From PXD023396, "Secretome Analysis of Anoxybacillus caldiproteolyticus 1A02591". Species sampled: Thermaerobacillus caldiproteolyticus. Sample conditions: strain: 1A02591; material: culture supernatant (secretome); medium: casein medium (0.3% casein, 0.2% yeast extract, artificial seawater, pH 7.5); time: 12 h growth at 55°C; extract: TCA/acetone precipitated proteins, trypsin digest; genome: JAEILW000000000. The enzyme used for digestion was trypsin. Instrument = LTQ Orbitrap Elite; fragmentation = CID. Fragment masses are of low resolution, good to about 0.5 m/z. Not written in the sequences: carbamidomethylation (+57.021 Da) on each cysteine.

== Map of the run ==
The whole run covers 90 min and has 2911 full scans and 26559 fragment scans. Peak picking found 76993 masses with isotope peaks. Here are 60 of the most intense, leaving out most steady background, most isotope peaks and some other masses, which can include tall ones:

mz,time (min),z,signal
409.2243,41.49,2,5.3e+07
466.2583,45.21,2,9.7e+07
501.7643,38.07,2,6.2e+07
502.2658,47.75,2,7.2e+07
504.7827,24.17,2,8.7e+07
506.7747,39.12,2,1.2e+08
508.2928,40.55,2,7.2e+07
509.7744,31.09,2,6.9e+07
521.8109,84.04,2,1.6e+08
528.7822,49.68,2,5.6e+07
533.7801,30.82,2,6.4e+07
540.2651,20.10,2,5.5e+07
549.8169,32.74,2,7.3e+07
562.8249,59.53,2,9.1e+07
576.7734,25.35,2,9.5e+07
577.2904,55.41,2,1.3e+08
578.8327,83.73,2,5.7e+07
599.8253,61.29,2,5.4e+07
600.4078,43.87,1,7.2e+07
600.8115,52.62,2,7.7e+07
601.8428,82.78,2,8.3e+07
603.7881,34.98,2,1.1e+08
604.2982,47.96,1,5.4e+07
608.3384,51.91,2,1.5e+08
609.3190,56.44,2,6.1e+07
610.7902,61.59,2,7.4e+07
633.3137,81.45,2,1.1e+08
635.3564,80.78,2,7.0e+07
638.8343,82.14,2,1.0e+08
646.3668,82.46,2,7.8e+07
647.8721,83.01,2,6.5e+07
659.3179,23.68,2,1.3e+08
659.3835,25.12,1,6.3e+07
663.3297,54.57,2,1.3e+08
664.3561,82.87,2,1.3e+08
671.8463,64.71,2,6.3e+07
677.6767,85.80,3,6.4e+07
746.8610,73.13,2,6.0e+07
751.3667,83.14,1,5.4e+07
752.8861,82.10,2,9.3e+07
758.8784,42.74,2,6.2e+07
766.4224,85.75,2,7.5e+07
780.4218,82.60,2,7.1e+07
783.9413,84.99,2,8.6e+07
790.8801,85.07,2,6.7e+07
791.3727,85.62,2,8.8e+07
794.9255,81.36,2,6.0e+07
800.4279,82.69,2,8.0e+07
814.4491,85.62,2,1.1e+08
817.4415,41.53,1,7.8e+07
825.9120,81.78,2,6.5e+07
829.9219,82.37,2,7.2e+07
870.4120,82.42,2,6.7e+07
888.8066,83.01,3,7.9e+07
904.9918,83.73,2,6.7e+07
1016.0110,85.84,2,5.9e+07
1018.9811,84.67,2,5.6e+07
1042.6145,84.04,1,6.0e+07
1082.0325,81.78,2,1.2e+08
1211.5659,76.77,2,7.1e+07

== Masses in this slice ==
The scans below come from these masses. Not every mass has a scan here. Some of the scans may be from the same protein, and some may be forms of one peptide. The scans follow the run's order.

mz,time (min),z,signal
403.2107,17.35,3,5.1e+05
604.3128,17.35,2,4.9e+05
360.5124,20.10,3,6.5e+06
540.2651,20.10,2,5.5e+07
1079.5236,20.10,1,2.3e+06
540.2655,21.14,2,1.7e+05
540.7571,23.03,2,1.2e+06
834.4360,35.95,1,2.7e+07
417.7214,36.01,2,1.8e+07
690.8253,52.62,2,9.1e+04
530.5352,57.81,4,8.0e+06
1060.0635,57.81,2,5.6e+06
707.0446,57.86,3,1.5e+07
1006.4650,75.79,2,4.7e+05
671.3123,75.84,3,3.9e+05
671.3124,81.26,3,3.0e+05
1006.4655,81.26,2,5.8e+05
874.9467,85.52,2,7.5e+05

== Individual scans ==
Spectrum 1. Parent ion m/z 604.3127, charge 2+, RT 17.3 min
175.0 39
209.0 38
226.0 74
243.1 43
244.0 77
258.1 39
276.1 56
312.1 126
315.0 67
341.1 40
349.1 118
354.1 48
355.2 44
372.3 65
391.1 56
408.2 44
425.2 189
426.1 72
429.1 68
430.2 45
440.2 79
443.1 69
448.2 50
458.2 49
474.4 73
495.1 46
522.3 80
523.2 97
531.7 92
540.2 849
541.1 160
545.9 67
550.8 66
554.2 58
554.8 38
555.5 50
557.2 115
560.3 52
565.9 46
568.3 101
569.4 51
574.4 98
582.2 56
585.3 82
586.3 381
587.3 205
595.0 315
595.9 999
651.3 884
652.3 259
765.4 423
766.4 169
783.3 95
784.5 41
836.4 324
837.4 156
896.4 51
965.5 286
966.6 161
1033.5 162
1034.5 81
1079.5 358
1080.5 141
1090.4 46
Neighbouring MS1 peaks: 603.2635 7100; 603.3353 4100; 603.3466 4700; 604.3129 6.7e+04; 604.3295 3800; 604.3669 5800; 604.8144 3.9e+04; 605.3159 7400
Peak identities: y5 = 651.3, y9++ or b5-NH3 = 540.2, y6 = 765.4, y9 = 1079.5, y7 = 836.4, precursor-H2O++ = 595.0, y8 = 965.5, y5 iso1 = 652.3, y3 or b4-H2O = 425.2, y6 iso1 = 766.4, b9 = 1033.5, y8 iso1 = 966.6, y7 iso1 = 837.4, y9 iso1 = 1080.5, y2 = 312.1, b5 = 557.2, b7 = 783.3, b9 iso1 = 1034.5, b4 = 443.1, y4 = 554.2, b8 = 896.4, b3-H2O = 354.1, y3-NH3 = 408.2, b2 = 243.1, b7 iso1 = 784.5, y1 = 175.0
Plausible peptides:
  KNEANPEIHR [99%]

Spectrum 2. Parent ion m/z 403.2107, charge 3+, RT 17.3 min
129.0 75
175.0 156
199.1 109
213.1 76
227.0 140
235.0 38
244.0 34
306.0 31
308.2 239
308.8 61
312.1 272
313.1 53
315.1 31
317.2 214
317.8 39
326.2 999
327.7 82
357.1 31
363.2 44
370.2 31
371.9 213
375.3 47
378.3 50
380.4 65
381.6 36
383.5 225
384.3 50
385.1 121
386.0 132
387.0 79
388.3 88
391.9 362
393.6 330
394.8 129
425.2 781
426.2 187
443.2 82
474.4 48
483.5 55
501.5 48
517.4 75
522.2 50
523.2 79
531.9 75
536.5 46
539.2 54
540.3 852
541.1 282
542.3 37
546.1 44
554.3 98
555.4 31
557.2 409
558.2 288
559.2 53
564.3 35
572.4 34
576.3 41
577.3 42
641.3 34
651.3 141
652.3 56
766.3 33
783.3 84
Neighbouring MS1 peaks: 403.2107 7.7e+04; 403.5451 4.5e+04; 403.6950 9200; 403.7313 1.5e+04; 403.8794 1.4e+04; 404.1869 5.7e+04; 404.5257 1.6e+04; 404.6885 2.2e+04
Same neutral mass as scan 1, at another charge and at about the same time. Shared peaks include scan 1's b4, b5, b7, y1, y2, y4 and y5.
Peak identities: y5++ = 326.2, y9++ = 540.3, y3 = 425.2, b5 = 557.2, b7++ = 391.9, y2 = 312.1, y6++ or b7-H2O++ = 383.5, y1 = 175.0, y5 = 651.3, y4 = 554.3, b7 = 783.3, b6++ = 327.7, b4 = 443.2, b9++ = 517.4, y5 iso1 = 652.3, b5-H2O = 539.2, b7-NH3 = 766.3, y4 iso1 = 555.4
Plausible peptides:
  KNEANPEIHR [99%]

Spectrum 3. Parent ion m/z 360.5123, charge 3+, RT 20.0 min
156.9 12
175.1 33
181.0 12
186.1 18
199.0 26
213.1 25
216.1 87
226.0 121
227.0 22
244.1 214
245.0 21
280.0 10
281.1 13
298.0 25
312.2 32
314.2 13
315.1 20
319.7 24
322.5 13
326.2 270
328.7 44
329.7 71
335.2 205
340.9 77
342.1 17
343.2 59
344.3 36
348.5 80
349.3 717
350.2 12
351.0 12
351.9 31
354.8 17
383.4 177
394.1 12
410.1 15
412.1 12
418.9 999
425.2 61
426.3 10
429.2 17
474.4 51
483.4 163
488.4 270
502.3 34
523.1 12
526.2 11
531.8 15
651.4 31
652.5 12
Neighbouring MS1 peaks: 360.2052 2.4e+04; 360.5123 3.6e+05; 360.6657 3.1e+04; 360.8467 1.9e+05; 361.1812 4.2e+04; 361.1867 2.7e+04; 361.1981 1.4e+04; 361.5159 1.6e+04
Against scan 2, this peptide measures about 128.10 Da lighter. Recurring here: that scan's y1, y2, y3, y5 and y5++. Moved by the same mass: scan 2's b4 to 315.1 (b3 here).
Peak identities: y7++ = 418.9, y5++ = 326.2, b2 = 244.1, y6++ = 383.4, y8++ = 483.4, b2-H2O = 226.0, a2 = 216.1, y3 = 425.2, y1 = 175.1, y2 = 312.2, y5 = 651.4, y3++ = 213.1, b3-NH3 = 298.0, b3 = 315.1, y5 iso1 = 652.5, y3 iso1 = 426.3
Plausible peptides:
  NEANPEIHR [99%]

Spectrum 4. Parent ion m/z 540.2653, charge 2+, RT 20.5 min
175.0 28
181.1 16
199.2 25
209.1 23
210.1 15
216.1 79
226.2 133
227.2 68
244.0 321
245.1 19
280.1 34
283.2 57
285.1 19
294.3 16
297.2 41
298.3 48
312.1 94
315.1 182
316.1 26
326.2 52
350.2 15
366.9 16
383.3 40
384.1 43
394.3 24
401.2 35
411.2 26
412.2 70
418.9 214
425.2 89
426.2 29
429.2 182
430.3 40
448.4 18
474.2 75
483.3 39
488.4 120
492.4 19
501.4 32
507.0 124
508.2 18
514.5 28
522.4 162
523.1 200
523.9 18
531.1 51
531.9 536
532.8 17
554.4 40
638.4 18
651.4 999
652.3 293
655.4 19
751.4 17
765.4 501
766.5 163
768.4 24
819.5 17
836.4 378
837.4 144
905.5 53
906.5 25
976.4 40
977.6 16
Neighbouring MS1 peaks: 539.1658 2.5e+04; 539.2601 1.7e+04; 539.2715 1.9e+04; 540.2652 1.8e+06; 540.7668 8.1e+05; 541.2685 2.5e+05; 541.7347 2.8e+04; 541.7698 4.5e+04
The same neutral mass as scan 3, at another charge and at about the same time. Recurring here: scan 3's y1, y2, y3, y5, y5++, y6++, y7++ and y8++.
Peak identities: y5 = 651.4, y6 = 765.4, y7 = 836.4, b2 = 244.0, y5 iso1 = 652.3, y7++ = 418.9, b4 = 429.2, b3 = 315.1, y6 iso1 = 766.5, y7 iso1 = 837.4, b2-H2O = 226.2, y2 = 312.1, y3 = 425.2, a2 = 216.1, b4-NH3 = 412.2, b8 = 905.5, y5++ = 326.2, b3-H2O = 297.2, y6++ = 383.3, b4 iso1 = 430.3, y4 = 554.4, y8++ = 483.3, a4 = 401.2, y3 iso1 = 426.2, y1 = 175.0, b4-H2O = 411.2, b8 iso1 = 906.5, b7 = 768.4
Plausible peptides:
  NEANPEIHR [99%]

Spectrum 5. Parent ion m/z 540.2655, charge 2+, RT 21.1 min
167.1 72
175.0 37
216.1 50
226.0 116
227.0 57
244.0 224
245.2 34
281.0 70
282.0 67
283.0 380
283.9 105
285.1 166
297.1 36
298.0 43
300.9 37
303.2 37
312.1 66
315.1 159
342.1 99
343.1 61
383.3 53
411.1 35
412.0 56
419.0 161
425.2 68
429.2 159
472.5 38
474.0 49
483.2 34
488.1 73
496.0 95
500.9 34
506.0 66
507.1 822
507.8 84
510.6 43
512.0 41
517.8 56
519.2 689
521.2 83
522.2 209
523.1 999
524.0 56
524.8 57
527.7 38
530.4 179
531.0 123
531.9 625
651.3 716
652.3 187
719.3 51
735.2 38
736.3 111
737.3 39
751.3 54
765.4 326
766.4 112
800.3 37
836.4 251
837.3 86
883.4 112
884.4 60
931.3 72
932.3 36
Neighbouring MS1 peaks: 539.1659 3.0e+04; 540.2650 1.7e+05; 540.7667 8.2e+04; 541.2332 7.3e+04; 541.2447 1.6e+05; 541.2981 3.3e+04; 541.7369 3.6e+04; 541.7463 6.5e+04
Same precursor as scan 4. Recurring here: that scan's y1, y2, y3, y5, y6, y7, y7++ and y8++.
Peak identities: y5 = 651.3, y6 = 765.4, y7 = 836.4, b2 = 244.0, y5 iso1 = 652.3, y7++ = 419.0, b3 = 315.1, b4 = 429.2, precursor-H2O++ = 531.0, b2-H2O = 226.0, y6 iso1 = 766.4, y7 iso1 = 837.3, y3 = 425.2, y2 = 312.1, b4-NH3 = 412.0, b7-NH3 = 751.3, a2 = 216.1, b3-NH3 = 298.0, y1 = 175.0, b3-H2O = 297.1, b4-H2O = 411.1, y8++ = 483.2
Plausible peptides:
  NEANPEIHR [99%]

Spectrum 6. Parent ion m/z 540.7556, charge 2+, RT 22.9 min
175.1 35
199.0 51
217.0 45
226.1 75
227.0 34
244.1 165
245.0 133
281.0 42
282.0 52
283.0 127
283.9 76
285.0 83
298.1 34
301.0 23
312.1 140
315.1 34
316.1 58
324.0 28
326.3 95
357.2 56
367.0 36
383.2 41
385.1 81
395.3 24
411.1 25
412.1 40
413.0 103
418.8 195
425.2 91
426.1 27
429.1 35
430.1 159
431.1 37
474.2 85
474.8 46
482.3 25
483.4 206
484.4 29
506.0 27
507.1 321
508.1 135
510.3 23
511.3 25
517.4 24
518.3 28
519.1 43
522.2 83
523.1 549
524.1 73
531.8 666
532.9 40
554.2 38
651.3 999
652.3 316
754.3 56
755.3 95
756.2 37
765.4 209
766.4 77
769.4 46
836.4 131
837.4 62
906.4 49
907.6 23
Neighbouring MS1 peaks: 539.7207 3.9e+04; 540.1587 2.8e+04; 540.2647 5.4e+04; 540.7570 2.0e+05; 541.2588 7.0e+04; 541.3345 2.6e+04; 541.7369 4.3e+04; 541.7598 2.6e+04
Relative to scan 5, this peptide measures about 0.98 Da heavier. Shared peaks include that scan's y1, y2, y3, y5, y6, y7, y7++ and y8++.
Peak identities: y5 = 651.3, precursor-H2O++ = 531.8, y5 iso1 = 652.3, y6 = 765.4, y8++ = 483.4, y7++ = 418.8, b4 = 430.1, y2 = 312.1, y7 = 836.4, b4-NH3 = 413.0, y5++ = 326.3, y3 = 425.2, y8-H2O++ = 474.2, y6 iso1 = 766.4, y7 iso1 = 837.4, b3 = 316.1, b8 = 906.4, b7 = 769.4, a2 = 217.0, y6++ = 383.2, b4-H2O = 412.1, y4 = 554.2, b4 iso1 = 431.1, y1 = 175.1, b3-H2O = 298.1, y3 iso1 = 426.1, b5-NH3 = 510.3
Plausible peptides:
  N[+0.9840]EANPEIHR [95%]

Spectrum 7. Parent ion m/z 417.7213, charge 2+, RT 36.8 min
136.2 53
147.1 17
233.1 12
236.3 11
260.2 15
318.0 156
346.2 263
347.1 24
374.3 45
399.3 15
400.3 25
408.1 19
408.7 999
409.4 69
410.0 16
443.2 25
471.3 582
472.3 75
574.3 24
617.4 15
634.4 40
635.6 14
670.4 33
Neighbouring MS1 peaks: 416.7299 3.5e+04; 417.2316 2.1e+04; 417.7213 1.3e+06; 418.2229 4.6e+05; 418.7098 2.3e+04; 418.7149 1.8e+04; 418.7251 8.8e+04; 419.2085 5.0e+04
Peak identities: precursor-H2O++ = 408.7, y4 = 471.3, b3-H2O = 346.2, y5++ = 318.0, y4 iso1 = 472.3, immonium Y = 136.2, y3 = 374.3, y5 = 634.4, b6-H2O = 670.4, b4-H2O = 443.2, y1 = 147.1, y2 = 260.2, y5 iso1 = 635.6
Plausible peptides:
  EAYPNIK [95%]

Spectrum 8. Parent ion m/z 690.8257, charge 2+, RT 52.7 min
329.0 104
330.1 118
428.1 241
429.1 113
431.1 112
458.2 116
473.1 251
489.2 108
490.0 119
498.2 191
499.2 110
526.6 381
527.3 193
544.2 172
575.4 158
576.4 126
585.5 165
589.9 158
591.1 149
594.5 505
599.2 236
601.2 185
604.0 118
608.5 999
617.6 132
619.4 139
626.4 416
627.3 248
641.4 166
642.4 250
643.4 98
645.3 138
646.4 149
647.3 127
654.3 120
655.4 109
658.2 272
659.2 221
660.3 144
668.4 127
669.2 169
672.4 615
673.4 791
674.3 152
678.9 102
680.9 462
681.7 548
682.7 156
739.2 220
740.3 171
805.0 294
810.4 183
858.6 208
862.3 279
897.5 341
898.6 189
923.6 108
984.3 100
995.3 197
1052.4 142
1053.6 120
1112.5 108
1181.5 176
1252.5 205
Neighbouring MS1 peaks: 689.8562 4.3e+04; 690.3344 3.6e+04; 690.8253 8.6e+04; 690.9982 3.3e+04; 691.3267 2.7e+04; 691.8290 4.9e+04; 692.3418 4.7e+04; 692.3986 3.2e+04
Peak identities: b11++ = 608.5, precursor-H2O++ = 681.7, y9++ or b10++ = 526.6, b6 = 642.4, y6 = 739.2, y11 = 1252.5, b9 = 995.3, y7 = 810.4, y10 = 1181.5, y9 or b10 = 1052.4, b4 = 458.2, y2 or b3 = 329.0, b6 iso1 = 643.4
Plausible peptides:
  KAEELASEHGYF [99%]

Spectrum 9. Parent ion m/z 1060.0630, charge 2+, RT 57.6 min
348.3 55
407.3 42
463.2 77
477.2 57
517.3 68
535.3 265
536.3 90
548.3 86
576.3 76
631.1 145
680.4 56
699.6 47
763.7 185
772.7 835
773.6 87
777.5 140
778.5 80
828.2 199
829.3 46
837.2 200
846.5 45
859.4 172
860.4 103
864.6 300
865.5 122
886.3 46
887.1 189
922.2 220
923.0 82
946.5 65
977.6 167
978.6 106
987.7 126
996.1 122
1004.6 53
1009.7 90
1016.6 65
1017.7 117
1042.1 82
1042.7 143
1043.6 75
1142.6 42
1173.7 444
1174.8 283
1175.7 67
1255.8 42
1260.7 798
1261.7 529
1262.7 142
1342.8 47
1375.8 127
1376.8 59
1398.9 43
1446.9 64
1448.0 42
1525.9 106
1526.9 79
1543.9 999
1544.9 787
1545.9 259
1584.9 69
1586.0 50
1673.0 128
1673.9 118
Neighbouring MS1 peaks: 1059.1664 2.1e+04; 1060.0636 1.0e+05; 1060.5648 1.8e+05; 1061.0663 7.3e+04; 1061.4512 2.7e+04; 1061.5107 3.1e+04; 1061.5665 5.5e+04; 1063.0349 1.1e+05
Peak identities: y16 = 1543.9, y16++ = 772.7, y13 = 1260.7, y16 iso1 = 1544.9, y13 iso1 = 1261.7, y12 = 1173.7, y9 = 864.6, y12 iso1 = 1174.8, y5 = 535.3, y19++ = 922.2, y17++ = 837.2, y17-H2O++ = 828.2, y16-H2O++ = 763.7, b8 = 859.4, y10 = 977.6, y13++ = 631.1, y8 = 777.5, y17 = 1673.0, y14 = 1375.8, y9 iso1 = 865.5, y17 iso1 = 1673.9, y10 iso1 = 978.6, y16-H2O = 1525.9, b8 iso1 = 860.4, y5 iso1 = 536.3, a5 = 548.3, y8 iso1 = 778.5, b5 = 576.3, b10 = 1043.6, b16 = 1584.9, y5-H2O = 517.3, b9 = 946.5, y15 = 1446.9, y14 iso1 = 1376.8, b3 = 348.3, b16 iso1 = 1586.0, b13 = 1342.8, y9-H2O = 846.5, b11 = 1142.6, b12 = 1255.8, y15 iso1 = 1448.0
Plausible peptides:
  IYAVEPADSPVLSGGKPGPHK [99%]

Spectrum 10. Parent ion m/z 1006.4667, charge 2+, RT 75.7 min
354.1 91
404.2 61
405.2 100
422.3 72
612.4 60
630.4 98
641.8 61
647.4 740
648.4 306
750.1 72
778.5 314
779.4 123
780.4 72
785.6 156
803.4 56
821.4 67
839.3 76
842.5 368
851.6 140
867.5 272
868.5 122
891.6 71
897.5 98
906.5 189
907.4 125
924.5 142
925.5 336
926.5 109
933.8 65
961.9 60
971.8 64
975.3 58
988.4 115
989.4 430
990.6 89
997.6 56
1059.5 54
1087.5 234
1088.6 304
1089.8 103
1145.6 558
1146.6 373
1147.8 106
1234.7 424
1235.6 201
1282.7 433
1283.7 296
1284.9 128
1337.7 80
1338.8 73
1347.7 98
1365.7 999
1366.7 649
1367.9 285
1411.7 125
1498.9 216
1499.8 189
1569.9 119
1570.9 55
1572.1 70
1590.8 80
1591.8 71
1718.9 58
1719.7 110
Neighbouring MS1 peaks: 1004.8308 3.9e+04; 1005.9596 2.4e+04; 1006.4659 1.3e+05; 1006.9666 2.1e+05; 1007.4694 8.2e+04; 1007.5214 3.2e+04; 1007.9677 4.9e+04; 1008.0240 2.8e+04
Peak identities: b12 = 1365.7, y5 = 647.4, b12 iso1 = 1366.7, y9 = 1145.6, y10 = 1282.7, b11 = 1234.7, y9 iso1 = 1146.6, y7 = 925.5, y6 = 778.5, y5 iso1 = 648.4, y8 = 1088.6, y10 iso1 = 1283.7, b8 = 867.5, b10 = 1087.5, y12 = 1498.9, b11 iso1 = 1235.6, y15++ or b9-H2O = 906.5, y12 iso1 = 1499.8, y13++ = 785.6, b9 = 924.5, y11 = 1411.7, y6 iso1 = 779.4, b8 iso1 = 868.5, y13 = 1569.9, y7 iso1 = 926.5, y8 iso1 = 1089.8, y3-NH3 = 405.2, y5-NH3 = 630.4, b12-H2O = 1347.7, y15-H2O++ = 897.5, b14 = 1590.8, a12 = 1337.7, y3 = 422.3, y12++ = 750.1, b14 iso1 = 1591.8, y10++ = 641.8, y3-H2O = 404.2, b15 = 1718.9, precursor-H2O++ = 997.6, y13 iso1 = 1570.9, a10 = 1059.5
Plausible peptides:
  AEELASEHGYFMPQQFK [99%]

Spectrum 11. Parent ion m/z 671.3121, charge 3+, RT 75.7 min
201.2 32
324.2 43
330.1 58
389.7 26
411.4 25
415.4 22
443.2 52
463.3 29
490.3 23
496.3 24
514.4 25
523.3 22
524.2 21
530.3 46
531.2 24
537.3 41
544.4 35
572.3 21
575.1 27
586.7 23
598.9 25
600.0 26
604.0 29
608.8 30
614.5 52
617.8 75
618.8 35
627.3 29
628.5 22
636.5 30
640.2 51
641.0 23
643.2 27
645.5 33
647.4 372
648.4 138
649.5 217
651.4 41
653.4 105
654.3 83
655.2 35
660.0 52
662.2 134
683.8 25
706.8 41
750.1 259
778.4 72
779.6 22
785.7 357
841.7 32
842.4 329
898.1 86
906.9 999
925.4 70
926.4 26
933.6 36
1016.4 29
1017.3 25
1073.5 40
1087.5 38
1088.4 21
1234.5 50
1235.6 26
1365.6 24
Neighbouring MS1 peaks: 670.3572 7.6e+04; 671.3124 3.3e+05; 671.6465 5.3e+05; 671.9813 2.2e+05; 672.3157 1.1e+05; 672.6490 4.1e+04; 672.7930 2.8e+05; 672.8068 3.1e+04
Same neutral mass as scan 10, at another charge and at about the same time. Recurring here: scan 10's b10, b11, b12, y5, y6, y7, y12++ and y13++.
Peak identities: y15++ = 906.9, y5 = 647.4, y13++ = 785.7, y14++ = 842.4, y12++ = 750.1, y5 iso1 = 648.4, y15-NH3++ = 898.1, b11++ = 617.8, y6 = 778.4, y7 = 925.4, b3 = 330.1, b4 = 443.2, b11 = 1234.5, y5++ = 324.2, b10 = 1087.5, b16++ = 933.6, b2 = 201.2, y7 iso1 = 926.4, b11 iso1 = 1235.6, y6++ = 389.7, b5 = 514.4, b12 = 1365.6, b5-H2O = 496.3, y6 iso1 = 779.6
Plausible peptides:
  AEELASEHGYFMPQQFK [99%]

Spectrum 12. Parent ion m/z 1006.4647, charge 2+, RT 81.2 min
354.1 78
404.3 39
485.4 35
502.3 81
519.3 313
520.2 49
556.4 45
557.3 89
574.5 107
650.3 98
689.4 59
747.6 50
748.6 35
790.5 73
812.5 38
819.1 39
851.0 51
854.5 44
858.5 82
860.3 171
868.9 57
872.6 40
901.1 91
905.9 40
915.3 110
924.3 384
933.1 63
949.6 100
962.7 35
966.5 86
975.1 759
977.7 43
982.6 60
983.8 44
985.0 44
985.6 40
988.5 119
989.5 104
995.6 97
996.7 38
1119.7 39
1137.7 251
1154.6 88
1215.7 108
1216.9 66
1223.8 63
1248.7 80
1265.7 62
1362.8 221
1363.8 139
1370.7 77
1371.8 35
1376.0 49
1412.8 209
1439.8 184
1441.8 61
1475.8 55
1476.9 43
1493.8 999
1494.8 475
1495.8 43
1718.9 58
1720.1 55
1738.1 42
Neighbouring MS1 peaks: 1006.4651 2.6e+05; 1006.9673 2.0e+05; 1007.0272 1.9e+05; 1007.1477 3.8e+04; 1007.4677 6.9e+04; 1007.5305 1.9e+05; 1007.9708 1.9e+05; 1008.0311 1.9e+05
Relative to scan 8, the neutral mass is about 631.28 Da heavier. The peaks in common include scan 8's b9. Moved by the same mass, divided by the ion's charge: that scan's b11++ to 924.3 (b16++ here), y6 to 1370.7 (y11 here), y7 to 1441.8 (y12 here).
Peak identities: b13 = 1493.8, b13 iso1 = 1494.8, b16++ = 924.3, y4 = 519.3, b12 = 1362.8, b15++ = 860.3, b12 iso1 = 1363.8, b11 = 1215.7, y5 = 650.3, b9 = 995.6, y9 = 1154.6, b8 = 858.5, y4-NH3 = 502.3, y11 = 1370.7, b11 iso1 = 1216.9, y10-H2O = 1265.7, y12 = 1441.8, b15 = 1718.9, b13-H2O = 1475.8, y4 iso1 = 520.2, b9-H2O = 977.7, b13-H2O iso1 = 1476.9, y3-H2O = 404.3, b9 iso1 = 996.7, y11 iso1 = 1371.8
Plausible peptides:
  KAEELASEHGYFMPQQF [99%]

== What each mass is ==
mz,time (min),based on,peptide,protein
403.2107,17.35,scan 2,KNEANPEIHR,Cysteine synthase (A0A7W0BZF2)
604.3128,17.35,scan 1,KNEANPEIHR,Cysteine synthase (A0A7W0BZF2)
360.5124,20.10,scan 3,NEANPEIHR,Cysteine synthase (A0A7W0BZF2)
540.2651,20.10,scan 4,NEANPEIHR,Cysteine synthase (A0A7W0BZF2)
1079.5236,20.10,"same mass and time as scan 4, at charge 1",NEANPEIHR,Cysteine synthase (A0A7W0BZF2)
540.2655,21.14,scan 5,NEANPEIHR,Cysteine synthase (A0A7W0BZF2)
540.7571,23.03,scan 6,N[+0.9840]EANPEIHR,Cysteine synthase (A0A7W0BZF2)
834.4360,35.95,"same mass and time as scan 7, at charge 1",EAYPNIK,Cysteine synthase (A0A7W0BZF2)
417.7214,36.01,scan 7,EAYPNIK,Cysteine synthase (A0A7W0BZF2)
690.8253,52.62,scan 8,KAEELASEHGYF,Cysteine synthase (A0A7W0BZF2)
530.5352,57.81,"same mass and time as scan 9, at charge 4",IYAVEPADSPVLSGGKPGPHK,Cysteine synthase (A0A7W0BZF2)
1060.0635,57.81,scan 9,IYAVEPADSPVLSGGKPGPHK,Cysteine synthase (A0A7W0BZF2)
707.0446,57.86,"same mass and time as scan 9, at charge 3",IYAVEPADSPVLSGGKPGPHK,Cysteine synthase (A0A7W0BZF2)
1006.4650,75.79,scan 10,AEELASEHGYFMPQQFK,Cysteine synthase (A0A7W0BZF2)
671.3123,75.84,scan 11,AEELASEHGYFMPQQFK,Cysteine synthase (A0A7W0BZF2)
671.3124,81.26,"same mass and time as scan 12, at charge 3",KAEELASEHGYFMPQQF,Cysteine synthase (A0A7W0BZF2)
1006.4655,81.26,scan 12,KAEELASEHGYFMPQQF,Cysteine synthase (A0A7W0BZF2)
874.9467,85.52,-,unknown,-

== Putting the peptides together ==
- Scans 1, 2, 3, 4, 5, 6, 7, 8, 9, 10, 11 and 12: 7 peptides of Cysteine synthase (HNR31_003544, A0A7W0BZF2, Thermaerobacillus caldiproteolyticus). These scans cover residues 129-155 and 192-219 of its 308 residues.